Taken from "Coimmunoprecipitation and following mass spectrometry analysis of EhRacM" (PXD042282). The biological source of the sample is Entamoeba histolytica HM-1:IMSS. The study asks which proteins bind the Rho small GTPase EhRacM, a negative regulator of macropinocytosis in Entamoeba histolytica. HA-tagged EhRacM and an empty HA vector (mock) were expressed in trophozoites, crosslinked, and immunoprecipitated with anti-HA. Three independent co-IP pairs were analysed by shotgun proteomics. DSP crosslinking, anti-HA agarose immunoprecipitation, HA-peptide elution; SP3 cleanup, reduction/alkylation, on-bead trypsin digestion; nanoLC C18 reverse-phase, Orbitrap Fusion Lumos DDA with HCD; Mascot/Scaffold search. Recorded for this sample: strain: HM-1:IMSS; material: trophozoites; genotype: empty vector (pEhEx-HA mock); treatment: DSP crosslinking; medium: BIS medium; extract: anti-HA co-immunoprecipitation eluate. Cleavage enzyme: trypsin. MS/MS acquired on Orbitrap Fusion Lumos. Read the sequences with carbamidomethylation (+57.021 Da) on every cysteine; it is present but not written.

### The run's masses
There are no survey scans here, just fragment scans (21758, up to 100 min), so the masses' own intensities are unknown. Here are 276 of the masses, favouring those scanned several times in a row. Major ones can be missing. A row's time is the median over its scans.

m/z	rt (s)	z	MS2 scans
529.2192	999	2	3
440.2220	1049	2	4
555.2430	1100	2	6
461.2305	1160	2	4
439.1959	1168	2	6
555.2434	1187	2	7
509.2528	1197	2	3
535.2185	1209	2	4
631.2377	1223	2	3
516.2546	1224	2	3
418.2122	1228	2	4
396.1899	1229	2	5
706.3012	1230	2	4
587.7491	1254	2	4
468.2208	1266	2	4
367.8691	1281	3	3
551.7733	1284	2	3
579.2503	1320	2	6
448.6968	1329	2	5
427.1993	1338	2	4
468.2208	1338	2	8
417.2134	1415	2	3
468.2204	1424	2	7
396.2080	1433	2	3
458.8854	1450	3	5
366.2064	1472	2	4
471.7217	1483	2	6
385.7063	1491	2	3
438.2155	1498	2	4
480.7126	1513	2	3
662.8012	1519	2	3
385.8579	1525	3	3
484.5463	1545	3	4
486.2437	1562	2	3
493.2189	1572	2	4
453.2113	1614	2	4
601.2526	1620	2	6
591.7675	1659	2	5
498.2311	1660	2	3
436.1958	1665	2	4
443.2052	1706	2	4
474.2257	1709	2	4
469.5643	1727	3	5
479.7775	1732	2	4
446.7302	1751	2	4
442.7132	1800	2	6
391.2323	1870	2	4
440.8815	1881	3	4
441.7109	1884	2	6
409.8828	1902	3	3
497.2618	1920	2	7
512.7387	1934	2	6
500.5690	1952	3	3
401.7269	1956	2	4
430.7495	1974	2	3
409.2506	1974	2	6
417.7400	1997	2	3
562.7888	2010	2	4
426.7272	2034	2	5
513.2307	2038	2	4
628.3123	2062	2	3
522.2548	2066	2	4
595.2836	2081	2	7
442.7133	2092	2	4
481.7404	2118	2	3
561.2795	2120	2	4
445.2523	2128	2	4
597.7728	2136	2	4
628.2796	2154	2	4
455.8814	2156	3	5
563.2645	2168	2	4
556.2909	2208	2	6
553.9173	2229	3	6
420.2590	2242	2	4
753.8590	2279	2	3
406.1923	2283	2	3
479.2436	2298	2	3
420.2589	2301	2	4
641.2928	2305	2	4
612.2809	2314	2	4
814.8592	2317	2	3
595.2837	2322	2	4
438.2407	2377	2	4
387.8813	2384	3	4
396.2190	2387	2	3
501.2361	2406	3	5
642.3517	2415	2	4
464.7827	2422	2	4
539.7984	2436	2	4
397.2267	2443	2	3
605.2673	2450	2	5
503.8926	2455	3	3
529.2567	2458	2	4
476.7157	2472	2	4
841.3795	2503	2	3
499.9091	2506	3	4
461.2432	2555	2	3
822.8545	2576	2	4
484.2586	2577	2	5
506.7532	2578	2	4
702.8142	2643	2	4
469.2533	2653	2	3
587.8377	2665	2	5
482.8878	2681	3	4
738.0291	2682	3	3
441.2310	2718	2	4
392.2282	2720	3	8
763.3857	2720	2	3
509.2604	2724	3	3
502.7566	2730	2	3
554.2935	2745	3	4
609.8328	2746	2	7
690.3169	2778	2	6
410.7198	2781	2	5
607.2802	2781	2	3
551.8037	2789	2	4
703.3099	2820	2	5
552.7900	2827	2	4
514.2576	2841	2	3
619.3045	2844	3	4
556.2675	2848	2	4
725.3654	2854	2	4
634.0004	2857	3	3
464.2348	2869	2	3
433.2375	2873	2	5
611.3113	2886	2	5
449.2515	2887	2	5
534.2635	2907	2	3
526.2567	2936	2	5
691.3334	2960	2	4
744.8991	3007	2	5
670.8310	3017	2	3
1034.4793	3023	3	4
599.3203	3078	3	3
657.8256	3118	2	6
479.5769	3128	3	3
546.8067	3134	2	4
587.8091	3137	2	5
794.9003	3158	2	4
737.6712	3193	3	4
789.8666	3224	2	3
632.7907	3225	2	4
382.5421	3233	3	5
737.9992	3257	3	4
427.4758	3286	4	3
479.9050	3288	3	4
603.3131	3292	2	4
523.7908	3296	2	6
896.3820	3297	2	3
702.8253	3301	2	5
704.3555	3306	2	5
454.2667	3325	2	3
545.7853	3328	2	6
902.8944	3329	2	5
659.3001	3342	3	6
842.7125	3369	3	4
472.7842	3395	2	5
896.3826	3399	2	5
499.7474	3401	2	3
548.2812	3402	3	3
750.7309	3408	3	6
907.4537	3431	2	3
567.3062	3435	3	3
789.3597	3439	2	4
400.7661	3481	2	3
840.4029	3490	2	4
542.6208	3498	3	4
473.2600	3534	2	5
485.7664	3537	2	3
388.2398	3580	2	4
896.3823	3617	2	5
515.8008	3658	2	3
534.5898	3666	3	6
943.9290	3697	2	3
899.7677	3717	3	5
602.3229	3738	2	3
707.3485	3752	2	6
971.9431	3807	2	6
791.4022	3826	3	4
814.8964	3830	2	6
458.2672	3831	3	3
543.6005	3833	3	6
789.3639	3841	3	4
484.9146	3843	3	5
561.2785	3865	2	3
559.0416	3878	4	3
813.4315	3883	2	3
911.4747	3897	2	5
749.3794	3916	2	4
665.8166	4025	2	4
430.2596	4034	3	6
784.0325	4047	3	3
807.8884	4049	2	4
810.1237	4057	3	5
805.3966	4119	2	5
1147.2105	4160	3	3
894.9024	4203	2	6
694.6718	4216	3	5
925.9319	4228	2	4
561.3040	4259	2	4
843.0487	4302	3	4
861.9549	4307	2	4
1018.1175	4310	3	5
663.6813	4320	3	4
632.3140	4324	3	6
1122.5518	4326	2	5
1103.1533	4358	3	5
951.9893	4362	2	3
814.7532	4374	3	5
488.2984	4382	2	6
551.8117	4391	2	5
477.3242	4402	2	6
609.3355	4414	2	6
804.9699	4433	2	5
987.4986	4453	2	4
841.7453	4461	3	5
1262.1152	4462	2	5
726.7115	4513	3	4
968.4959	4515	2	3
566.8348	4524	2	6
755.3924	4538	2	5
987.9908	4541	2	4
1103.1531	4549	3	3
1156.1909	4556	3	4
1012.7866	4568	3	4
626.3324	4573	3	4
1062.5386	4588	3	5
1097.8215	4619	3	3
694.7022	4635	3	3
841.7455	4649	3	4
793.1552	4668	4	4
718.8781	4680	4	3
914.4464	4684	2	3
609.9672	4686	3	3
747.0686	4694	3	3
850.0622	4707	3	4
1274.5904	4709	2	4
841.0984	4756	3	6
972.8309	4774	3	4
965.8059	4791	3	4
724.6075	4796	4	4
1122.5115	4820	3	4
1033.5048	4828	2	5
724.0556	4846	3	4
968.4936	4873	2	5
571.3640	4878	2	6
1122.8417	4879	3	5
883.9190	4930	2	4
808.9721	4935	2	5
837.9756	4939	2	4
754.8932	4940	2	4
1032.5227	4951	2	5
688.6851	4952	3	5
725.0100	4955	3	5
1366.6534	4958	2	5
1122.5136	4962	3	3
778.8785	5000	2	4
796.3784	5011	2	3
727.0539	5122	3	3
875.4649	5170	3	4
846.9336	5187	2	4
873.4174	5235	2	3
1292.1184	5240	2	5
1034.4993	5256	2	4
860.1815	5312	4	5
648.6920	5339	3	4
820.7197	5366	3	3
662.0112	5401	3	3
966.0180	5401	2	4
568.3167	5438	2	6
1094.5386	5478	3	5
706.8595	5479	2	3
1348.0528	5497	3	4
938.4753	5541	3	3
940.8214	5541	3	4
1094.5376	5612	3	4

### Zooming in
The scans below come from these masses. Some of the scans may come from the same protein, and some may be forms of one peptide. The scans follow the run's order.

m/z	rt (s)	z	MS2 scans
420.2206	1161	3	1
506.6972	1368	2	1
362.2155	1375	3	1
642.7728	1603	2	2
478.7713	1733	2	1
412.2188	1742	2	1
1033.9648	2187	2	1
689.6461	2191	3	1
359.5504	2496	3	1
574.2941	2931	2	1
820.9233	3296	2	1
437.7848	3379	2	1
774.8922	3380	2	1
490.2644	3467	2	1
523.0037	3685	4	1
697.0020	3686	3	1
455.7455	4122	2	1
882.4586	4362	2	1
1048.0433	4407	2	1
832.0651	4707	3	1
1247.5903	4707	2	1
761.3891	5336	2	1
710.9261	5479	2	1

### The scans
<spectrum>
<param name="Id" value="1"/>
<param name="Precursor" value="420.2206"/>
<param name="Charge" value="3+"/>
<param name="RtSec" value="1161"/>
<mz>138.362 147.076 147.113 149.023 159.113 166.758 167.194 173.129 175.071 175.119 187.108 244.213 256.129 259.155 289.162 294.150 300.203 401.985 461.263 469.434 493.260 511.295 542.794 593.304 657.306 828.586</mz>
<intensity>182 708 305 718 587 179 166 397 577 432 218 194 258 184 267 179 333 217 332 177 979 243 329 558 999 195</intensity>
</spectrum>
Fragment ions: y1 +K = 147.113 | y2 +M[Oxidation] = 294.150 | y5 +PEH = 657.306 | y8++ +SLK = 493.260 | y9++ +V = 542.794 | b2 +SS = 175.071 | y5-CH4SO = 593.304 | y8-CH4SO++ = 461.263 | b3-H2O = 256.129 | a2 = 147.076 | int. SV-CO = 159.113 | int. SV = 187.108
Matches:
- SSVSLKPEHM[Oxidation]K [0.99]
From: Coronin (EHI_122800, C4M5M6)

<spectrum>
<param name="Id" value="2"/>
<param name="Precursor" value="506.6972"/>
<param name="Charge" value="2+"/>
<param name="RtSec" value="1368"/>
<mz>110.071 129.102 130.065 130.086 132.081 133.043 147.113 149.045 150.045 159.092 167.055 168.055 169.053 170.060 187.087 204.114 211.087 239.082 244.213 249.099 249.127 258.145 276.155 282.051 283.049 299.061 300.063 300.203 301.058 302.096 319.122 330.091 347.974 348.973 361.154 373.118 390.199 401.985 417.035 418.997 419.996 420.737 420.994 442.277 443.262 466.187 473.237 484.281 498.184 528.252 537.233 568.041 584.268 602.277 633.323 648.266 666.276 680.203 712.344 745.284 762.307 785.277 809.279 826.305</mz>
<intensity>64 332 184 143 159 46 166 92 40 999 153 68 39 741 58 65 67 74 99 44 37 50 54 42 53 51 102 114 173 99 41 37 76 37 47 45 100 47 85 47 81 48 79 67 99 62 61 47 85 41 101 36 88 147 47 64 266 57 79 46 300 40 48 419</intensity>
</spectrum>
Fragment ions: y1 +K = 147.113 | y2 +E = 276.155 | y3 +N = 390.199 | y4 +M[Oxidation] = 537.233 | y5 +E = 666.276 | y6 +C = 826.305 | y1-H2O = 129.102 | y1-NH3 = 130.086 | y2-H2O = 258.145 | y4-CH4SO = 473.237 | y5-CH4SO = 602.277 | y5-H2O = 648.266 | y6-CH4SO = 762.307 | y6-NH3 = 809.279 | a2 = 319.122 | precursor-NH3++ = 498.184 | imm. C(cam) = 133.043 | imm. W = 159.092
Matches:
- WCEM[Oxidation]NEK [0.99]
From: Coronin (EHI_122800, C4M5M6)

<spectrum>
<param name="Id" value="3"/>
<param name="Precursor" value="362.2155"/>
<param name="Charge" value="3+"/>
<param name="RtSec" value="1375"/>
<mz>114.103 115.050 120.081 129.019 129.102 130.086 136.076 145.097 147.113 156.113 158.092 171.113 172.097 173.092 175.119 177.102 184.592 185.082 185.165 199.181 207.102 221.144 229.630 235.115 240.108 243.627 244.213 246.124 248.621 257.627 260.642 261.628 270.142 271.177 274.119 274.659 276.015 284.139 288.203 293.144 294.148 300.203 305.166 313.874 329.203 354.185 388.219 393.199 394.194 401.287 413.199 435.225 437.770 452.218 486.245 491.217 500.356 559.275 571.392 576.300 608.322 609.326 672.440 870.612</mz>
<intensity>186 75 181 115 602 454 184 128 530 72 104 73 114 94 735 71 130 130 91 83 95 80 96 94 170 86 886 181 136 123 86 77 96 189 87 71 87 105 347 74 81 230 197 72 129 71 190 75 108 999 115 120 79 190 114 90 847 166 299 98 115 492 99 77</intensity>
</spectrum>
Fragment ions: y1 +R = 175.119 | y2 +I = 288.203 | y3 +I = 401.287 | y4 +V = 500.356 | y5 +A = 571.392 | y6 +T = 672.440 | b3 +KM[Oxidation]H = 413.199 | b3++ = 207.102 | b4++ +T = 257.627 | b5++ +A = 293.144 | y1-NH3 = 158.092 | y2-NH3 = 271.177 | b4-H2O++ = 248.621 | b5-H2O++ = 284.139
Matches:
- KM[Oxidation]HTAVIIR [0.99]
From: 60S ribosomal protein L23, putative (EHI_051710, C4LVB0)

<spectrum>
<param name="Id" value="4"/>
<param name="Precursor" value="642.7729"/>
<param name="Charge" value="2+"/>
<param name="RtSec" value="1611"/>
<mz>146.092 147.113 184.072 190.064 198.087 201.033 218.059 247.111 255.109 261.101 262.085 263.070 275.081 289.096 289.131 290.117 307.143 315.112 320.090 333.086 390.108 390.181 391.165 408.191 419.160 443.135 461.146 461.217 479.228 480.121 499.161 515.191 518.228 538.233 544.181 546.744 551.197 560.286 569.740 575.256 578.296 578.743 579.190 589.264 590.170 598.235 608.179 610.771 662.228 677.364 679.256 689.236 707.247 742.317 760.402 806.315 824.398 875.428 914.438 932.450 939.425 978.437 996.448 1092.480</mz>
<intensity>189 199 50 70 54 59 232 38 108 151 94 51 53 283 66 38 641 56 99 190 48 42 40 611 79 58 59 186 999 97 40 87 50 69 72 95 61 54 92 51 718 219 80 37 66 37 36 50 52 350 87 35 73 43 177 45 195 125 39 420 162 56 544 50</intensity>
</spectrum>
Fragment ions: y1 +K = 147.113 | y2 +C = 307.143 | y3 +T = 408.191 | y4 +A = 479.228 | y5 +V = 578.296 | y6 +V = 677.364 | y7 +M[Oxidation] = 824.398 | y8 +D = 939.425 | y9 +G = 996.448 | y10++ +C = 578.743 | b3 +AGC = 289.096 | b5 +GD = 461.146 | b6 +M[Oxidation] = 608.179 | b7 +V = 707.247 | b8 +V = 806.315 | y2-H2O = 289.131 | y2-NH3 = 290.117 | y3-H2O = 390.181 | y3-NH3 = 391.165 | y4-H2O = 461.217 | y5-H2O = 560.286 | y7-CH4SO = 760.402 | y8-CH4SO = 875.428 | y9-CH4SO = 932.450 | y9-H2O = 978.437 | y10-CH4SO = 1092.480 | y10-CH4SO++ = 546.744 | y10-H2O++ = 569.740 | b5-H2O = 443.135 | b6-CH4SO = 544.181 | b6-H2O = 590.170 | b7-H2O = 689.236 | b8-CH4SO = 742.317 | a3 = 261.101 | a7 = 679.256 | precursor-CH4SO++ = 610.771 | int. GC-CO = 190.064 | int. GC = 218.059 | int. M[Oxidation]V = 247.111 | int. TC = 262.085 | int. DM[Oxidation] = 263.070 | int. GCG = 275.081 | int. GDM[Oxidation] = 320.090 | int. CGD = 333.086 | int. GCGD = 390.108 | int. GDM[Oxidation]V = 419.160 | int. CGDM[Oxidation] = 480.121
Matches:
- AGCGDM[Oxidation]VVATCK [0.99]
From: 60S ribosomal protein L23, putative (EHI_051710, C4LVB0)

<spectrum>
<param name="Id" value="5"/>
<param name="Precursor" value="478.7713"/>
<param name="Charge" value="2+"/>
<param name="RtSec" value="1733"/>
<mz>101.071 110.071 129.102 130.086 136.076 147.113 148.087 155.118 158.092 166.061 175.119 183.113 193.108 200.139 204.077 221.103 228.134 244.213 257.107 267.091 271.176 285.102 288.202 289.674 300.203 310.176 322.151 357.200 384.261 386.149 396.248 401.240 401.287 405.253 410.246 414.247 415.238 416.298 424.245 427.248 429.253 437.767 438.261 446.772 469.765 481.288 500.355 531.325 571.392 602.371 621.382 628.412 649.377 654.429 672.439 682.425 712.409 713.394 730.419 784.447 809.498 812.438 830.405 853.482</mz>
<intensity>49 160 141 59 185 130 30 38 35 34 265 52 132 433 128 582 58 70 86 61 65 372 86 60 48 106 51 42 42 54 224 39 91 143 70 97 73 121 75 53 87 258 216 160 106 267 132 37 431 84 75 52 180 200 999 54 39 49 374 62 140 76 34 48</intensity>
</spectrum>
Against scan 3, the neutral mass is about 128.10 Da lighter. Shared peaks include scan 3's y1, y2, y3, y4, y5 and y6. Shifted by that mass: scan 3's b3 to 285.102 (b2 here).
Fragment ions: y1 +R = 175.119 | y2 +I = 288.202 | y3 +I = 401.287 | y4 +V = 500.355 | y5 +A = 571.392 | y6 +T = 672.439 | y7 +H = 809.498 | y7++ = 405.253 | b2 +M[Oxidation]H = 285.102 | b3 +T = 386.149 | y1-NH3 = 158.092 | y2-NH3 = 271.176 | y3-NH3 = 384.261 | y6-H2O = 654.429 | y7-H2O++ = 396.248 | b2-CH4SO = 221.103 | b2-H2O = 267.091 | b3-CH4SO = 322.151 | a2 = 257.107 | precursor-CH4SO++ = 446.772 | precursor-H2O++ = 469.765 | imm. H = 110.071
Matches:
- M[Oxidation]HTAVIIR [0.99]
From: 60S ribosomal protein L23, putative (EHI_051710, C4LVB0)

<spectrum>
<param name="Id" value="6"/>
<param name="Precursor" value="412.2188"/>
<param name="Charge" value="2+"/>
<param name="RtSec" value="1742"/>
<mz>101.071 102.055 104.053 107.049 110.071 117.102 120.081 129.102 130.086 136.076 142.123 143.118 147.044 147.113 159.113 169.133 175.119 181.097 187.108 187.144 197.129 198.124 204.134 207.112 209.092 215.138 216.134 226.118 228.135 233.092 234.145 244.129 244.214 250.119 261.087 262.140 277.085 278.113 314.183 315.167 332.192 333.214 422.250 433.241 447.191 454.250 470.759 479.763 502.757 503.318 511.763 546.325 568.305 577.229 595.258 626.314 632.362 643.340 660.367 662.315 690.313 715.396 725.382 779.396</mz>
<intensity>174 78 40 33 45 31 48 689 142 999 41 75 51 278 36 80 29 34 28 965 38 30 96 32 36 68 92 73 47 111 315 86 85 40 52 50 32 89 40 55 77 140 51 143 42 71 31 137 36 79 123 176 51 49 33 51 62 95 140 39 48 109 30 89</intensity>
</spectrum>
Fragment ions: y1 +K = 147.113 | y2 +G = 204.134 | y3 +Q = 332.192 | y4 +T = 433.241 | y5 +L = 546.325 | y6 +N = 660.367 | b2 +YN = 278.113 | y1-H2O = 129.102 | y1-NH3 = 130.086 | y2-NH3 = 187.108 | y3-H2O = 314.183 | y3-NH3 = 315.167 | y6-NH3 = 643.340 | b2-NH3 = 261.087 | a2 = 250.119 | imm. Q = 101.071 | imm. Y = 136.076
Matches:
- YNLTQGK [0.99]
From: Coronin (EHI_122800, C4M5M6)
Further peaks fit a co-eluting peptide: TLDKM[Oxidation]EGIVSK, charge 3, m/z 412.89; its peaks: b2 = 215.138 | y2 = 234.145 | y3 = 333.214 | y5 = 503.318 | y6 = 632.362 | y7 = 779.396

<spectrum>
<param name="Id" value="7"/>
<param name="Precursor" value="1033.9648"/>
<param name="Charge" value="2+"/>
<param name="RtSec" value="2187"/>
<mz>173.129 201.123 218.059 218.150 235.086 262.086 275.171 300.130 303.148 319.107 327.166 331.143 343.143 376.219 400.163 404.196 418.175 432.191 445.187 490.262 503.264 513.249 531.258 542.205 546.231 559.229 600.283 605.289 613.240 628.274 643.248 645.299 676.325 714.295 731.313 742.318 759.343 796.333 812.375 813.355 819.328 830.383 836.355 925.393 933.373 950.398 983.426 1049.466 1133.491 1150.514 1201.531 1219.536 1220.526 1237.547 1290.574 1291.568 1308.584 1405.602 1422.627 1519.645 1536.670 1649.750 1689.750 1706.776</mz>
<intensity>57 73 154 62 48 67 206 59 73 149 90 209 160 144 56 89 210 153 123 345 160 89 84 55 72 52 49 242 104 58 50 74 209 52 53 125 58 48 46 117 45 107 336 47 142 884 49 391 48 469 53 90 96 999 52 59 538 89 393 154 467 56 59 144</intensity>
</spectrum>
Fragment ions: y2 +AK = 218.150 | y3 +G = 275.171 | y4 +T = 376.219 | y5 +N = 490.262 | y6 +D = 605.289 | y7 +A = 676.325 | y8 +C = 836.355 | y9 +N = 950.398 | y10 +V = 1049.466 | y11 +T = 1150.514 | y12 +S = 1237.547 | y13 +A = 1308.584 | y14 +N = 1422.627 | y15 +N = 1536.670 | y16 +L = 1649.750 | y17 +G = 1706.776 | b2 +VT = 201.123 | b4 +CG = 418.175 | b5 +L = 531.258 | b6 +N = 645.299 | b7 +N = 759.343 | b8 +A = 830.383 | y8-NH3 = 819.328 | y9-NH3 = 933.373 | y11-NH3 = 1133.491 | y12-H2O = 1219.536 | y12-NH3 = 1220.526 | y13-H2O = 1290.574 | y13-NH3 = 1291.568 | y14-NH3 = 1405.602 | y15-NH3 = 1519.645 | y17-NH3 = 1689.750 | y18-NH3++ = 925.393 | b3-H2O = 343.143 | b4-H2O = 400.163 | b5-H2O = 513.249 | b6-NH3 = 628.274 | b7-NH3 = 742.318 | b8-H2O = 812.375 | b8-NH3 = 813.355 | a2 = 173.129 | a5 = 503.264 | int. CG = 218.059 | int. TC = 262.086 | int. NNA = 300.130 | int. TCG = 319.107 | int. CGL = 331.143 | int. TCGL = 432.191 | int. CGLN = 445.187
Matches:
- VTCGLNNASTVNCADNTGAK [0.99]
From: 60S ribosomal protein L23, putative (EHI_051710, C4LVB0)

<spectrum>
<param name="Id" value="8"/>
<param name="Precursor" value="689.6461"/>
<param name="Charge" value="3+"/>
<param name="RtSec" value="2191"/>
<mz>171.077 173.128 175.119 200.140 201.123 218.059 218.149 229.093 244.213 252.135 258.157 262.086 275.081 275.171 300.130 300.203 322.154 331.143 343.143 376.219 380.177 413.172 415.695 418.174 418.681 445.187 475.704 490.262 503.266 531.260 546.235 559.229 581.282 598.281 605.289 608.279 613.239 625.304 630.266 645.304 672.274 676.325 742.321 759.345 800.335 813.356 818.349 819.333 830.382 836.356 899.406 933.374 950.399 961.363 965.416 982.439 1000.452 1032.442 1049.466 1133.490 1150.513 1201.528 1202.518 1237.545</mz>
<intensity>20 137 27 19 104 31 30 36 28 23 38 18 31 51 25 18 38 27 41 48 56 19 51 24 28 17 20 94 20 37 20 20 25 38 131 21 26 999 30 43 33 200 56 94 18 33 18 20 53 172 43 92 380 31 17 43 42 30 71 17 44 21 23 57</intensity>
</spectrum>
The same neutral mass as scan 7, at another charge and at about the same time. The peaks in common include that scan's y5, y6, y7, y8, y9, y10, y11 and y12.
Fragment ions: y2 +AK = 218.149 | y3 +G = 275.171 | y4 +T = 376.219 | y5 +N = 490.262 | y6 +D = 605.289 | y7 +A = 676.325 | y8 +C = 836.356 | y8++ = 418.681 | y9 +N = 950.399 | y9++ = 475.704 | y10 +V = 1049.466 | y11 +T = 1150.513 | y12 +S = 1237.545 | b2 +VT = 201.123 | b4 +CG = 418.174 | b5 +L = 531.260 | b6 +N = 645.304 | b7 +N = 759.345 | b8 +A = 830.382 | y2-H2O = 200.140 | y8-H2O = 818.349 | y8-NH3 = 819.333 | y9-NH3 = 933.374 | y10-NH3 = 1032.442 | y11-NH3 = 1133.490 | b3-H2O = 343.143 | b7-NH3 = 742.321 | b8-NH3 = 813.356 | b9-H2O = 899.406 | b10-H2O = 1000.452 | a2 = 173.128 | a5 = 503.266 | int. CG = 218.059 | int. NN = 229.093 | int. TC = 262.086 | int. NC = 275.081 | int. NNA = 300.130 | int. CGL = 331.143 | int. CGLN = 445.187
Matches:
- VTCGLNNASTVNCADNTGAK [0.99]
From: 60S ribosomal protein L23, putative (EHI_051710, C4LVB0)

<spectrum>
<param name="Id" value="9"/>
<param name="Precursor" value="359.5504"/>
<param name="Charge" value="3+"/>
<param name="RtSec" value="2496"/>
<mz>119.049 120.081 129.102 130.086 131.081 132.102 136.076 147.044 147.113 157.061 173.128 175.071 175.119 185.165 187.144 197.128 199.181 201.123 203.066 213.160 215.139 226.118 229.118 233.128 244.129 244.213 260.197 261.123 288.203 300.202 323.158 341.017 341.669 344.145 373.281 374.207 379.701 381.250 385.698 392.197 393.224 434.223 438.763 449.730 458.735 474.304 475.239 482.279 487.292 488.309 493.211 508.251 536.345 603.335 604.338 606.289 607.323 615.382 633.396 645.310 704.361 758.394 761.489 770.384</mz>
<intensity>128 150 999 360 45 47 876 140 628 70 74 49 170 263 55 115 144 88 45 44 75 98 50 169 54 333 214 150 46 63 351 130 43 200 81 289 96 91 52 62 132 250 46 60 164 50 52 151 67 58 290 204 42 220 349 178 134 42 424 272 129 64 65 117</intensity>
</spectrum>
Fragment ions: y1 +K = 147.113 | y2 +I = 260.197 | y3 +L = 373.281 | y3++ = 187.144 | y4 +Y = 536.345 | y5 +P = 633.396 | y6 +K = 761.489 | y6++ = 381.250 | y7++ +D = 438.763 | y8++ +S = 482.279 | b2 +IS = 201.123 | b6 = 704.361 | y1-H2O = 129.102 | y1-NH3 = 130.086 | a2 = 173.128 | int. PYL = 374.207 | int. PYLI = 487.292 | imm. Y = 136.076
Matches:
- ISDKPYLIK [0.99]
From: Coronin (EHI_122800, C4M5M6)
Further peaks fit a co-eluting peptide: YGTLHDAFR, charge 3, m/z 360.51; its peaks: y1 = 175.119 | y3 = 393.224 | y4 = 508.251 | y5 = 645.310 | y6 = 758.394

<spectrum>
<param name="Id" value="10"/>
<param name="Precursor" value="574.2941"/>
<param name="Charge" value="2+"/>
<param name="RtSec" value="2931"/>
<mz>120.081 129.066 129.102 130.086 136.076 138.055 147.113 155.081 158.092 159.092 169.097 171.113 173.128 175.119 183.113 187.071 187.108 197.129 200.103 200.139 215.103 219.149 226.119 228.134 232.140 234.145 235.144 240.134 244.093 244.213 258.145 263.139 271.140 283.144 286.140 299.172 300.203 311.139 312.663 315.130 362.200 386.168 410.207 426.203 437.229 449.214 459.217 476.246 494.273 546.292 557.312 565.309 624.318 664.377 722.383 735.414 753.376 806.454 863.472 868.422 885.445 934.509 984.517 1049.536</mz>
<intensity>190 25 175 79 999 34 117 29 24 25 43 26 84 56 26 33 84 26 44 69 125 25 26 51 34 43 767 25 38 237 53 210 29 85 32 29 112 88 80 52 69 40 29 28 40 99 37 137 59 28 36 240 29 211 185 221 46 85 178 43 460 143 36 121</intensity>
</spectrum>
Fragment ions: y1 +K = 147.113 | y3 +SQ = 362.200 | y4 +N = 476.246 | y6 +FV = 722.383 | y7 +Y = 885.445 | y8 +V = 984.517 | b2 +YV = 263.139 | b3 +Y = 426.203 | y1-H2O = 129.102 | y1-NH3 = 130.086 | y2-NH3 = 258.145 | y4-NH3 = 459.217 | y7-NH3 = 868.422 | a2 = 235.144 | int. YF-CO = 283.144 | int. YF = 311.139 | int. VYF = 410.207 | imm. F = 120.081 | imm. Y = 136.076
Matches:
- YVYFVNSQK [0.99]
From: Coronin (EHI_122800, C4M5M6)
Further peaks fit a co-eluting peptide: VDAGAAVAYVGR, charge 2, m/z 574.81; its peaks: y1 = 175.119 | b2 = 215.103 | y2 = 232.140 | b3 = 286.140 | y4 = 494.273 | y5 = 565.309 | y6 = 664.377 | y7 = 735.414 | y8 = 806.454 | y9 = 863.472 | y10 = 934.509 | y11 = 1049.536

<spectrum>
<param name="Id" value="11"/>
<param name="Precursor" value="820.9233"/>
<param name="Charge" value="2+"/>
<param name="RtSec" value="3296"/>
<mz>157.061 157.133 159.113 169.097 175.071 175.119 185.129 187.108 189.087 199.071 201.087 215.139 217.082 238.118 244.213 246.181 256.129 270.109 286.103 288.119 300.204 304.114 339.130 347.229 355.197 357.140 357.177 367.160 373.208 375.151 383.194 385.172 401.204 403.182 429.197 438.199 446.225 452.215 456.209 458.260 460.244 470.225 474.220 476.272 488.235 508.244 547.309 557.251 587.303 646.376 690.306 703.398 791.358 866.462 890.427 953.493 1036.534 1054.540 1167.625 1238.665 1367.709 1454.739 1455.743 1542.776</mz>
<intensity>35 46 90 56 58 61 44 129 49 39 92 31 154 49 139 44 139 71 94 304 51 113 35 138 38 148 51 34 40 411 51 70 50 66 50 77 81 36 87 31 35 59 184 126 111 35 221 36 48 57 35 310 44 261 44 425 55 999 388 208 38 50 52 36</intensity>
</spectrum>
Fragment ions: y2 +VK = 246.181 | y3 +T = 347.229 | y4 +E = 476.272 | y5 +A = 547.309 | y6 +V = 646.376 | y7 +G = 703.398 | y8 +Y = 866.462 | y9 +S = 953.493 | y10 +T = 1054.540 | y11 +I = 1167.625 | y12 +A = 1238.665 | y13 +E = 1367.709 | y14 +S = 1454.739 | b2 +VS = 187.108 | b4 +SE = 403.182 | b5 +A = 474.220 | b6 +I = 587.303 | y4-H2O = 458.260 | y10-H2O = 1036.534 | b2-H2O = 169.097 | b3-H2O = 256.129 | b4-H2O = 385.172 | b5-H2O = 456.209 | a2 = 159.113 | a5 = 446.225 | int. SS-H2O = 157.061 | int. AI-CO = 157.133 | int. SS = 175.071 | int. AI = 185.129 | int. TS = 189.087 | int. SE-H2O = 199.071 | int. EA = 201.087 | int. IT = 215.139 | int. SE = 217.082 | int. SEA-H2O = 270.109 | int. SSE-H2O = 286.103 | int. SEA = 288.119 | int. SSE = 304.114 | int. GVAE = 357.177 | int. AITS = 373.208 | int. SSEA = 375.151 | int. SEAI = 401.204 | y14 13C = 1455.743
Matches:
- VSSEAITSYGVAETVK [0.99]
From: Coronin (EHI_122800, C4M5M6)

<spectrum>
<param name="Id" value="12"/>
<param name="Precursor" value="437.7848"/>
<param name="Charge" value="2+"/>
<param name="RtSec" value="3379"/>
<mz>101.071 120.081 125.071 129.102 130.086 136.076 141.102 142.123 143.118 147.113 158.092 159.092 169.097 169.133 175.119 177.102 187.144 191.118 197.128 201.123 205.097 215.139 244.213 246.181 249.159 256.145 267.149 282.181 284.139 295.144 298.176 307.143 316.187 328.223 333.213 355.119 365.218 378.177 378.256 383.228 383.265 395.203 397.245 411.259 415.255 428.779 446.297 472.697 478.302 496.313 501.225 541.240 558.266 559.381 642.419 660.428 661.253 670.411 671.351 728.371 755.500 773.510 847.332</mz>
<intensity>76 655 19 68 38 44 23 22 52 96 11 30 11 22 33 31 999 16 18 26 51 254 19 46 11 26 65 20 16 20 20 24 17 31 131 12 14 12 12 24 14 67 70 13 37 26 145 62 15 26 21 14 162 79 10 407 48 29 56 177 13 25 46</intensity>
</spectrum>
Fragment ions: y1 +K = 147.113 | y2 +V = 246.181 | y3 +S = 333.213 | y4 +I = 446.297 | y5 +I = 559.381 | y6 +T = 660.428 | y7 +L = 773.510 | b2 +TL = 215.139 | b3 +T = 316.187 | y1-H2O = 129.102 | y1-NH3 = 130.086 | y6-H2O = 642.419 | y7-H2O = 755.500 | y7-H2O++ = 378.256 | b2-H2O = 197.128 | b3-H2O = 298.176 | b4-H2O = 411.259 | a2 = 187.144 | precursor-H2O++ = 428.779 | int. IS = 201.123 | int. LTI = 328.223 | int. TIIS = 415.255
Matches:
- TLTIISVK [0.99]
From: 60S ribosomal protein L23, putative (EHI_051710, C4LVB0)
Further peaks fit a co-eluting peptide: FGLYGYR, charge 2, m/z 438.22; its peaks: y1 = 175.119 | b2 = 205.097 | y3 = 395.203 | y4 = 558.266 | y5 = 671.351 | y6 = 728.371

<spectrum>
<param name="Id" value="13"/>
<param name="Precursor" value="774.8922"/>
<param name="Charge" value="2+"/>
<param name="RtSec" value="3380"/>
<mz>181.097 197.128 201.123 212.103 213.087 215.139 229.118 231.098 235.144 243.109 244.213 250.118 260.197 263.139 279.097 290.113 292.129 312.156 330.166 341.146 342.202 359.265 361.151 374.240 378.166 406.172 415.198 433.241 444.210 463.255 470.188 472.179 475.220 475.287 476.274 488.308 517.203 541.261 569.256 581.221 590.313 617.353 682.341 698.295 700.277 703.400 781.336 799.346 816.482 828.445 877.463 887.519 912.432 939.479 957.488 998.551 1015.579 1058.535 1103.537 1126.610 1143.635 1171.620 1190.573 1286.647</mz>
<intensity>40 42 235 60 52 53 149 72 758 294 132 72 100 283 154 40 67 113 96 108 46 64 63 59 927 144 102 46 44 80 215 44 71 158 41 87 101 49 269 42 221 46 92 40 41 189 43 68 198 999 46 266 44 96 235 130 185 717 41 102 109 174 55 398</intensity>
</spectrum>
Fragment ions: y2 +IK = 260.197 | y3 +V = 359.265 | y4 +E = 488.308 | y5 +E = 617.353 | y7 +PN = 828.445 | y8 +E = 957.488 | y9 +T = 1058.535 | y10 +I = 1171.620 | y11 +D = 1286.647 | b2 +VY = 263.139 | b3 +D = 378.166 | y8-H2O = 939.479 | a2 = 235.144 | int. IT-H2O = 197.128 | int. DI-CO = 201.123 | int. PN = 212.103 | int. TE-H2O = 213.087 | int. IT = 215.139 | int. DI = 229.118 | int. TE = 231.098 | int. YD = 279.097 | int. DIT-H2O = 312.156 | int. DIT = 330.166 | int. EPN = 341.146 | int. EVI = 342.202 | int. EPNE = 470.188 | int. PNEEV = 569.256 | int. PNEEVI = 682.341
Matches:
- VYDITEPNEEVIK [0.99]
From: Coronin (EHI_122800, C4M5M6)

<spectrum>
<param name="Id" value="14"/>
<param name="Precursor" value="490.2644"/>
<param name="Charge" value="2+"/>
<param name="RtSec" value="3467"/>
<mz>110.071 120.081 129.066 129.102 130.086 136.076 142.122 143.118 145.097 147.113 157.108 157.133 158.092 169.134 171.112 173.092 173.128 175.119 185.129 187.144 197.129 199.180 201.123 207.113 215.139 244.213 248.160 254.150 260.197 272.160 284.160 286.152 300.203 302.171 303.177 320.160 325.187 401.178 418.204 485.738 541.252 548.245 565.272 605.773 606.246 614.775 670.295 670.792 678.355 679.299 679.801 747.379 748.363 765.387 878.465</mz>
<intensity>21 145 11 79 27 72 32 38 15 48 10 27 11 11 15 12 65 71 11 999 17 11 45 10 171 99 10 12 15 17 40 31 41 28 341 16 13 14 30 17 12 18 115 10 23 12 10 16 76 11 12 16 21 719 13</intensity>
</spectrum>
Fragment ions: y1 +R = 175.119 | y2 +Q = 303.177 | y3 +D = 418.204 | y4 +F = 565.272 | y5 +L = 678.355 | y6 +S = 765.387 | y7 +I = 878.465 | b2 +TI = 215.139 | b3 +S = 302.171 | y1-H2O = 157.108 | y1-NH3 = 158.092 | y2-NH3 = 286.152 | y3-NH3 = 401.178 | y4-NH3 = 548.245 | y6-H2O = 747.379 | y6-NH3 = 748.363 | b2-H2O = 197.129 | b3-H2O = 284.160 | a2 = 187.144 | int. IS-CO = 173.128 | int. IS = 201.123 | imm. F = 120.081
Matches:
- TISLFDQR [0.99]
From: Coronin (EHI_122800, C4M5M6)

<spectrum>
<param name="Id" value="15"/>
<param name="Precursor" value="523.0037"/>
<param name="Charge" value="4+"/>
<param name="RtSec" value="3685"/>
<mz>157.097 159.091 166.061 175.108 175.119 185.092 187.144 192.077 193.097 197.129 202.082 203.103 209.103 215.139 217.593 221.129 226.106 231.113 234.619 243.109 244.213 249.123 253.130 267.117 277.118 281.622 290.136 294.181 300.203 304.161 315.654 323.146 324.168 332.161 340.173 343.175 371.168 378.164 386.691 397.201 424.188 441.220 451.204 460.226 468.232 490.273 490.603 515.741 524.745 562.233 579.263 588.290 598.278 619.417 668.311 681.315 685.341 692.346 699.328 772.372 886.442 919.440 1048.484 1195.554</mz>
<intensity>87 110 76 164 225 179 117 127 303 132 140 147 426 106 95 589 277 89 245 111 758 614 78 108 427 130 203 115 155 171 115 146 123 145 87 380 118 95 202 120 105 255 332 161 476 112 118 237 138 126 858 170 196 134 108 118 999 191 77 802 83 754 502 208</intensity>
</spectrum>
Fragment ions: y1 +R = 175.119 | y2 +E = 304.161 | y3 +H = 441.220 | y4 +F = 588.290 | y5 +P = 685.341 | y5++ = 343.175 | y6 +S = 772.372 | y6++ = 386.691 | y7 +F = 919.440 | y7++ = 460.226 | y8 +E = 1048.484 | y8++ = 524.745 | y9 +F = 1195.554 | y9++ = 598.278 | y11++ +TT = 699.328 | b2 +AH = 209.103 | b3 +N = 323.146 | b4 +Q = 451.204 | b4++ = 226.106 | b5 +Q = 579.263 | b5++ = 290.136 | b6 +I = 692.346 | b7++ +T = 397.201 | y5-NH3 = 668.311 | y8-H2O++ = 515.741 | b4-NH3++ = 217.593 | b5-NH3 = 562.233 | b5-NH3++ = 281.622 | int. SP-CO = 157.097 | int. TT-CO = 175.108 | int. SP = 185.092 | int. IT-CO = 187.144 | int. IT-H2O = 197.129 | int. TT = 203.103 | int. IT = 215.139 | int. TF-CO = 221.129 | int. TF-H2O = 231.113 | int. NQ = 243.109 | int. TF = 249.123 | int. FE = 277.118 | int. FSP = 332.161 | int. NQQ = 371.168 | int. TFE = 378.164 | int. FEF = 424.188
Matches:
- AHNQQITTFEFSPFHER [0.99]
From: Coronin (EHI_122800, C4M5M6)

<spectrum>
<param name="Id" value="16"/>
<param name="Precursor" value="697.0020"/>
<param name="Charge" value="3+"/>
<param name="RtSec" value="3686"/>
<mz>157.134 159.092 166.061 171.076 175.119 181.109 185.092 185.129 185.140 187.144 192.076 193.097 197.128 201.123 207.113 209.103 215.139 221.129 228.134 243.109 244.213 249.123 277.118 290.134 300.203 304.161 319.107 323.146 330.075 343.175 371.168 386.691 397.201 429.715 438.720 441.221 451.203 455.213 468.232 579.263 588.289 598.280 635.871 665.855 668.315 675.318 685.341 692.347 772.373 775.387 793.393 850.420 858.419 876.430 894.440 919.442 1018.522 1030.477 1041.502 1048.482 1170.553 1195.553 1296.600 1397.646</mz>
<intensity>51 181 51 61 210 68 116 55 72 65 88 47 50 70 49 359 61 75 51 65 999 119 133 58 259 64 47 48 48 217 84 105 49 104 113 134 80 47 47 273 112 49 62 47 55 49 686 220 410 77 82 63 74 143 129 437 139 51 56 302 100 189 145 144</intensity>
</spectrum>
The same neutral mass as scan 15, in a different charge state and at about the same time. Shared peaks include that scan's y5, y5++, y6, y6++, y7, y8, y9 and y9++.
Fragment ions: y1 +R = 175.119 | y2 +E = 304.161 | y3 +H = 441.221 | y4 +F = 588.289 | y5 +P = 685.341 | y5++ = 343.175 | y6 +S = 772.373 | y6++ = 386.691 | y7 +F = 919.442 | y8 +E = 1048.482 | y9 +F = 1195.553 | y9++ = 598.280 | y10 +T = 1296.600 | y11 +T = 1397.646 | b2 +AH = 209.103 | b3 +N = 323.146 | b4 +Q = 451.203 | b5 +Q = 579.263 | b5++ = 290.134 | b6 +I = 692.347 | b7 +T = 793.393 | b7++ = 397.201 | b8 +T = 894.440 | b9 +F = 1041.502 | b10 +E = 1170.553 | y5-NH3 = 668.315 | y8-H2O = 1030.477 | b6-NH3 = 675.318 | b7-H2O = 775.387 | b8-H2O = 876.430 | b8-H2O++ = 438.720 | a2 = 181.109 | int. SP = 185.092 | int. IT-CO = 187.144 | int. IT-H2O = 197.128 | int. IT = 215.139 | int. TF-CO = 221.129 | int. NQ = 243.109 | int. TF = 249.123 | int. FE = 277.118 | int. NQQ = 371.168
Matches:
- AHNQQITTFEFSPFHER [0.99]
From: Coronin (EHI_122800, C4M5M6)

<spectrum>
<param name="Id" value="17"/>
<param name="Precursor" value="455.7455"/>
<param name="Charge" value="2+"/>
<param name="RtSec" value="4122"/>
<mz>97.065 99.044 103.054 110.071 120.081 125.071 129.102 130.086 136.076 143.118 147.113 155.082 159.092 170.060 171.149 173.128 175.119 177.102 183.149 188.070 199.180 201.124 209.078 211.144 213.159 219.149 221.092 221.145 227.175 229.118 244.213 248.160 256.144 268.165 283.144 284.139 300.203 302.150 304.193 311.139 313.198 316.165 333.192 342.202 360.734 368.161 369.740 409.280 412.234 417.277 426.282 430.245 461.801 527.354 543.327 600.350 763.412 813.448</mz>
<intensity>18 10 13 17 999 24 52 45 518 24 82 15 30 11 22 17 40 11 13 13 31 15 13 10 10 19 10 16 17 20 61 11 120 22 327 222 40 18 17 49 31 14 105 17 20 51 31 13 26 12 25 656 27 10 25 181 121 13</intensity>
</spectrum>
Fragment ions: y1 +K = 147.113 | y2 +W = 333.192 | y3 +P = 430.245 | y4 +I = 543.327 | y5 +G = 600.350 | y6 +Y = 763.412 | b2 +FY = 311.139 | b3 +G = 368.161 | y1-H2O = 129.102 | y1-NH3 = 130.086 | y2-NH3 = 316.165 | y3-H2O = 412.234 | a2 = 283.144 | int. IP-CO = 183.149 | int. IP = 211.144 | int. YG = 221.092 | int. PW-CO = 256.144 | int. GIP = 268.165 | int. PW = 284.139 | imm. F = 120.081 | imm. Y = 136.076 | imm. W = 159.092
Matches:
- FYGIPWK [0.99]
From: Coronin (EHI_122800, C4M5M6)

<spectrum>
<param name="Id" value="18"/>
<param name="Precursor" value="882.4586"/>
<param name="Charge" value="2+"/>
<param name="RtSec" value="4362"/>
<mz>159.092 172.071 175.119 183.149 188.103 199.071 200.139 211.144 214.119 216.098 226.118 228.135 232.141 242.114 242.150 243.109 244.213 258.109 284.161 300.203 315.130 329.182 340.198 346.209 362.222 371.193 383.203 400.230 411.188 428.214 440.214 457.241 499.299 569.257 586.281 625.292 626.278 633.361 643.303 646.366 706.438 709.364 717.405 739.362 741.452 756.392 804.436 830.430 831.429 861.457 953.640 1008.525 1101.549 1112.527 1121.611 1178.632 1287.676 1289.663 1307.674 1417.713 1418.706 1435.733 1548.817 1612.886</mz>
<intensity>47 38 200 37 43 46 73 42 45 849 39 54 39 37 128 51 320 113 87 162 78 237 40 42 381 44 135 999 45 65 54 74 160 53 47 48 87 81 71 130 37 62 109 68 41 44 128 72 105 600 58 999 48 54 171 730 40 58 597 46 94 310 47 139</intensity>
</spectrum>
Fragment ions: y1 +R = 175.119 | y3 +PQ = 400.230 | y4 +V = 499.299 | y5 +F = 646.366 | y6 +A = 717.405 | y7 +S = 804.436 | y8 +G = 861.457 | y9 +F = 1008.525 | y10 +I = 1121.611 | y11 +G = 1178.632 | y12 +E = 1307.674 | y13 +Q = 1435.733 | y14 +I = 1548.817 | b2 +TN = 216.098 | b3 +I = 329.182 | b4 +Q = 457.241 | b5 +E = 586.281 | b6 +G = 643.303 | b7 +I = 756.392 | y3-NH3 = 383.203 | y12-H2O = 1289.663 | y13-H2O = 1417.713 | y13-NH3 = 1418.706 | y13-H2O++ = 709.364 | b2-NH3 = 199.071 | b4-NH3 = 440.214 | b5-NH3 = 569.257 | b6-H2O = 625.292 | b6-NH3 = 626.278 | b7-NH3 = 739.362 | a2 = 188.103 | int. NI-CO = 200.139 | int. PQ = 226.118 | int. NI = 228.135 | int. IQ = 242.150 | int. QE = 258.109 | int. QEG = 315.130 | int. IQE = 371.193 | int. IQEG = 428.214
Matches:
- TNIQEGIFGSAFVPQR [0.99]
From: Coronin (EHI_122800, C4M5M6)

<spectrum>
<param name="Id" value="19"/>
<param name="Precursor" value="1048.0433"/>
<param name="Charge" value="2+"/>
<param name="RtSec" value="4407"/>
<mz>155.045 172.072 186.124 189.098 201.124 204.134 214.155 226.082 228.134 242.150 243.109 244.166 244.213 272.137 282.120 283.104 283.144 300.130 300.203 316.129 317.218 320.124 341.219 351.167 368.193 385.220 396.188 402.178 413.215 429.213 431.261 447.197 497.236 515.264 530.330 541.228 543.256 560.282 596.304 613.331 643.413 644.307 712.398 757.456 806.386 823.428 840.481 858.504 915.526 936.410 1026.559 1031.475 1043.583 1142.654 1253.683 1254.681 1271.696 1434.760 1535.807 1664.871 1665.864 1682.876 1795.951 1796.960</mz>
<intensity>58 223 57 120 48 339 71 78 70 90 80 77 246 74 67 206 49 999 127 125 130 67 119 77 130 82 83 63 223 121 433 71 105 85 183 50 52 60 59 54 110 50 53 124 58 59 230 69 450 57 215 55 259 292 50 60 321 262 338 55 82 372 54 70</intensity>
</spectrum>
Fragment ions: y2 +GK = 204.134 | y3 +L = 317.218 | y4 +N = 431.261 | y5 +V = 530.330 | y6 +L = 643.413 | y7 +N = 757.456 | y8 +T = 858.504 | y9 +G = 915.526 | y10 +Q = 1043.583 | y11 +V = 1142.654 | y12 +E = 1271.696 | y13 +Y = 1434.760 | y14 +T = 1535.807 | y15 +F = 1682.876 | y16 +I = 1795.951 | b2 +GN = 172.072 | b3 +Q = 300.130 | b4 +I = 413.215 | b5 +F = 560.282 | y2-H2O = 186.124 | y10-NH3 = 1026.559 | y12-H2O = 1253.683 | y15-H2O = 1664.871 | b2-NH3 = 155.045 | b3-H2O = 282.120 | b3-NH3 = 283.104 | b4-NH3 = 396.188 | b5-NH3 = 543.256 | b6-NH3 = 644.307 | b7-H2O = 806.386 | b8-NH3 = 936.410 | a3 = 272.137 | a4 = 385.220 | int. QI-CO = 214.155 | int. VQ = 228.134 | int. QI = 242.150 | int. NQ = 243.109 | int. FTYE = 541.228 | y12-H2O 13C = 1254.681 | y15-H2O 13C = 1665.864 | y16 13C = 1796.960
Matches:
- GNQIFTYEVQGTNLVNLGK [0.99]
From: Coronin (EHI_122800, C4M5M6)

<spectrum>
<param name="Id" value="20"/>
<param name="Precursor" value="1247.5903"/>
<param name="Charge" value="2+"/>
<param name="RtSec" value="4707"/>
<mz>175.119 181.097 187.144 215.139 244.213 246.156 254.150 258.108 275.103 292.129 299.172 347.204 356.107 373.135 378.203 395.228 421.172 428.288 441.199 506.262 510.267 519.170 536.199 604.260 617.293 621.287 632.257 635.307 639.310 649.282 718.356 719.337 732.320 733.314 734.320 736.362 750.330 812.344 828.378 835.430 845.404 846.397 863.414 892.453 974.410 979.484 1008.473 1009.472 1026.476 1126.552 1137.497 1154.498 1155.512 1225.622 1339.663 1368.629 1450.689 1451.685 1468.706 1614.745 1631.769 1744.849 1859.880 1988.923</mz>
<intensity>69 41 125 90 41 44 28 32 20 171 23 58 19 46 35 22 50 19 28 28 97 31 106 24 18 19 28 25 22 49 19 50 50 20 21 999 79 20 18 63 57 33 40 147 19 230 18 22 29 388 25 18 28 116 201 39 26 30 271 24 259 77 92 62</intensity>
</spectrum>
Fragment ions: y1 +R = 175.119 | y2 +A = 246.156 | y3 +T = 347.204 | y4 +Y = 510.267 | y5 +E = 639.310 | y6 +P = 736.362 | y7 +V = 835.430 | y8 +G = 892.453 | y9 +S = 979.484 | y10 +F = 1126.552 | y11 +V = 1225.622 | y12 +N = 1339.663 | y13 +E = 1468.706 | y14 +Y = 1631.769 | y15 +L = 1744.849 | y16 +D = 1859.880 | y17 +E = 1988.923 | b2 +TI = 215.139 | b3 +Y = 378.203 | b4 +Q = 506.262 | b5 +E = 635.307 | b6 +D = 750.330 | b7 +L = 863.414 | b8 +Y = 1026.476 | b9 +E = 1155.512 | b11 +NV = 1368.629 | y6-H2O = 718.356 | y6-NH3 = 719.337 | y13-H2O = 1450.689 | y13-NH3 = 1451.685 | y14-NH3 = 1614.745 | b5-H2O = 617.293 | b6-H2O = 732.320 | b7-H2O = 845.404 | b8-H2O = 1008.473 | a2 = 187.144 | int. GVP = 254.150 | int. QE = 258.108 | int. YQ = 292.129 | int. QED = 373.135 | int. YQE = 421.172 | int. YQED = 536.199 | b8-H2O 13C = 1009.472
Matches:
- TIYQEDLYENVFSGVPEYTAR [0.99]
From: Coronin (EHI_122800, C4M5M6)

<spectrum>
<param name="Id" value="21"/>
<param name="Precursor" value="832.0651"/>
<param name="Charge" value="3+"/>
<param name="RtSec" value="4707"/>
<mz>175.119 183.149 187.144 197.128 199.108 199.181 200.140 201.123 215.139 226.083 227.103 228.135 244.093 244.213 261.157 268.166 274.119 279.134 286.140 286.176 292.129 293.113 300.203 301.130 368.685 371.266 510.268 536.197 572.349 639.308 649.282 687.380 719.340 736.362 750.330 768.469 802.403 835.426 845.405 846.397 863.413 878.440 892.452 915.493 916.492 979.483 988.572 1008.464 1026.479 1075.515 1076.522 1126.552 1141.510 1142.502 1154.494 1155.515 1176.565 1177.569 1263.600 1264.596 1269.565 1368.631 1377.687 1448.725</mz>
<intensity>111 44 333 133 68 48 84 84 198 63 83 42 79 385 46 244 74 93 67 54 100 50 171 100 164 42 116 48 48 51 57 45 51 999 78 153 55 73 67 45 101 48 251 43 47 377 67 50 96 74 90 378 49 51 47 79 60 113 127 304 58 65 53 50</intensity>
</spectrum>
Same neutral mass as scan 20, at another charge and at about the same time. Recurring here: that scan's y1, y4, y5, y6, y7, y8, y9 and y10.
Fragment ions: y1 +R = 175.119 | y4 +YTA = 510.268 | y5 +E = 639.308 | y6 +P = 736.362 | y6++ = 368.685 | y7 +V = 835.426 | y8 +G = 892.452 | y9 +S = 979.483 | y10 +F = 1126.552 | b2 +TI = 215.139 | b6 = 750.330 | b7 +L = 863.413 | b8 +Y = 1026.479 | b9 +E = 1155.515 | b10 +N = 1269.565 | b11 +V = 1368.631 | y6-NH3 = 719.340 | b2-H2O = 197.128 | b7-H2O = 845.405 | b8-H2O = 1008.464 | a2 = 187.144 | int. PE-CO = 199.108 | int. EN-H2O = 226.083 | int. PE = 227.103 | int. EN = 244.093 | int. YQ = 292.129 | int. YE = 293.113 | int. YQED = 536.197
Matches:
- TIYQEDLYENVFSGVPEYTAR [0.99]
From: Coronin (EHI_122800, C4M5M6)
Further peaks fit a co-eluting peptide: LTAISTCLDDIINGR, charge 2, m/z 831.43; its peaks: b3 = 286.176 | y5 = 572.349 | y6 = 687.380 | y7 = 802.403 | y8 = 915.493 | y9 = 1075.515 | y10 = 1176.565 | y11 = 1263.600

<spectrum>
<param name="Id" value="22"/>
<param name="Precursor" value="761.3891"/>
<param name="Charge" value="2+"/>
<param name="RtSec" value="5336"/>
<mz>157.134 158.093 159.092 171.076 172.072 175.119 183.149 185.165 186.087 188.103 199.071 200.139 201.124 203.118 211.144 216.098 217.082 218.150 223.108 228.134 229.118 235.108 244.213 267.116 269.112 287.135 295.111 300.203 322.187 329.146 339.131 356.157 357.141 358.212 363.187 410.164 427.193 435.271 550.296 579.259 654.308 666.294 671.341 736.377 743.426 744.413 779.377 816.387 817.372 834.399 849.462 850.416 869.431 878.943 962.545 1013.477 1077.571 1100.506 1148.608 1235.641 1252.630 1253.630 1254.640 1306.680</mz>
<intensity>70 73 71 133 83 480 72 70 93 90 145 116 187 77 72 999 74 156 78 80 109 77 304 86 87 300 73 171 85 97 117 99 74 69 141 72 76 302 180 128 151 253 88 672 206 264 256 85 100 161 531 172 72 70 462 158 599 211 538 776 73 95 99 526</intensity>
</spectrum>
Fragment ions: y1 +R = 175.119 | y2 +F = 322.187 | y3 +L = 435.271 | y4 +D = 550.296 | y5 +W = 736.377 | y6 +I = 849.462 | y7 +L = 962.545 | y8 +D = 1077.571 | y9 +A = 1148.608 | y10 +S = 1235.641 | y11 +A = 1306.680 | b2 +TN = 216.098 | b3 +A = 287.135 | y1-NH3 = 158.093 | b2-NH3 = 199.071 | b4-H2O = 356.157 | b4-NH3 = 357.141 | b5-H2O = 427.193 | a2 = 188.103 | int. NA = 186.087 | int. DL-CO = 201.124 | int. DL = 229.118 | imm. W = 159.092
Matches:
- TNASADLIWDLFR [0.99]
From: tRNA (guanine(26)-N(2))-dimethyltransferase (EHI_148760, C4LT44)
Further peaks fit a co-eluting peptide: QSLDNLYYALSYALSSESEK, charge 3, m/z 761.03; its peaks: y3 = 363.187 | y5 = 579.259 | y6 = 666.294 | y7 = 779.377 | b7 = 834.399 | y8 = 850.416 | y9 = 1013.477 | y10 = 1100.506

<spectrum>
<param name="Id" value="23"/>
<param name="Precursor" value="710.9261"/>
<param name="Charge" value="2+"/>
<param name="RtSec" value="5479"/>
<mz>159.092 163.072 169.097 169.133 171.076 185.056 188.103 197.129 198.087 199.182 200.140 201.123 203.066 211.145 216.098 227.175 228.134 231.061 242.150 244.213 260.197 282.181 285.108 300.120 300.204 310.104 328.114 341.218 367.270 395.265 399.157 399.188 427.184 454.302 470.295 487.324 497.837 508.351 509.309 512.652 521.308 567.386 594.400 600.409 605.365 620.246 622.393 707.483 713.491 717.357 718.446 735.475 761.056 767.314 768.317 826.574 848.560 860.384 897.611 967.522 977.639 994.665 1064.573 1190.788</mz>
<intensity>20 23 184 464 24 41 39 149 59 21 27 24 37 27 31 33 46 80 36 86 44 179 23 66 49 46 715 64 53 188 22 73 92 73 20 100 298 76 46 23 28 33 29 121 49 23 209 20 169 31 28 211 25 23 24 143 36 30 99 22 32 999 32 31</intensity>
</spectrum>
Fragment ions: y2 +LK = 260.197 | y4 +NI = 487.324 | y5 +I = 600.409 | y6 +I = 713.491 | y7 +I = 826.574 | y8 +A = 897.611 | y9 +P = 994.665 | y9++ = 497.837 | y11 +PV = 1190.788 | b2 +DD = 231.061 | b3 +P = 328.114 | b4 +V = 427.184 | y4-NH3 = 470.295 | y9-NH3 = 977.639 | b3-H2O = 310.104 | a2 = 203.066 | a3 = 300.120 | a4 = 399.188 | int. PA = 169.097 | int. PV-CO = 169.133 | int. PV = 197.129 | int. II-CO = 199.182 | int. IN-CO = 200.140 | int. II = 227.175 | int. IN = 228.134 | int. PAI = 282.181 | int. IIN = 341.218 | int. PAII = 395.265 | int. IIIN = 454.302 | int. PAIII = 508.351 | int. PAIIIN = 622.393
Matches:
- DDPVPAIIINILK [0.99]
From: Coronin (EHI_122800, C4M5M6)

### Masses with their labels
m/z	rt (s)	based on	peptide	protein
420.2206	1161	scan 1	SSVSLKPEHM[Oxidation]K	Coronin (C4M5M6)
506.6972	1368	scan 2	WCEM[Oxidation]NEK	Coronin (C4M5M6)
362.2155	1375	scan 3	KM[Oxidation]HTAVIIR	60S ribosomal protein L23, putative (C4LVB0)
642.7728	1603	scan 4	AGCGDM[Oxidation]VVATCK	60S ribosomal protein L23, putative (C4LVB0)
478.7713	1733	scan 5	M[Oxidation]HTAVIIR	60S ribosomal protein L23, putative (C4LVB0)
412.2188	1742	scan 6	YNLTQGK	Coronin (C4M5M6)
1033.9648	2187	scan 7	VTCGLNNASTVNCADNTGAK	60S ribosomal protein L23, putative (C4LVB0)
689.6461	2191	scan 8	VTCGLNNASTVNCADNTGAK	60S ribosomal protein L23, putative (C4LVB0)
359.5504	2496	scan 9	ISDKPYLIK	Coronin (C4M5M6)
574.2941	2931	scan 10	YVYFVNSQK	Coronin (C4M5M6)
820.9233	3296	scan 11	VSSEAITSYGVAETVK	Coronin (C4M5M6)
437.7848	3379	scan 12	TLTIISVK	60S ribosomal protein L23, putative (C4LVB0)
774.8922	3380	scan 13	VYDITEPNEEVIK	Coronin (C4M5M6)
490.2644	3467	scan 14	TISLFDQR	Coronin (C4M5M6)
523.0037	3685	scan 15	AHNQQITTFEFSPFHER	Coronin (C4M5M6)
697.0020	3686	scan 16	AHNQQITTFEFSPFHER	Coronin (C4M5M6)
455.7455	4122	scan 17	FYGIPWK	Coronin (C4M5M6)
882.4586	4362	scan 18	TNIQEGIFGSAFVPQR	Coronin (C4M5M6)
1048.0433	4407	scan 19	GNQIFTYEVQGTNLVNLGK	Coronin (C4M5M6)
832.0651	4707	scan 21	TIYQEDLYENVFSGVPEYTAR	Coronin (C4M5M6)
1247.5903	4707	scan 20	TIYQEDLYENVFSGVPEYTAR	Coronin (C4M5M6)
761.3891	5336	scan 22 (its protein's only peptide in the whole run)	TNASADLIWDLFR	tRNA (guanine(26)-N(2))-dimethyltransferase (C4LT44) (rests on one peptide)
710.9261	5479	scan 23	DDPVPAIIINILK	Coronin (C4M5M6)

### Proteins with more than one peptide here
- Scans 1, 2, 6, 9, 10, 11, 13, 14, 15, 16, 17, 18, 19, 20, 21 and 23: 14 peptides of Coronin (EHI_122800, C4M5M6). These scans cover residues 55-61, 79-104, 166-178, 215-230, 255-262, 296-330, 366-386, 417-427, 449-455, 482-488, 497-509 and 545-553 of its 1602 residues.
- Scans 3, 4, 5, 7, 8 and 12: 5 peptides of 60S ribosomal protein L23, putative (EHI_051710, C4LVB0). These scans cover residues 16-43, 55-66 and 75-83 of its 140 residues.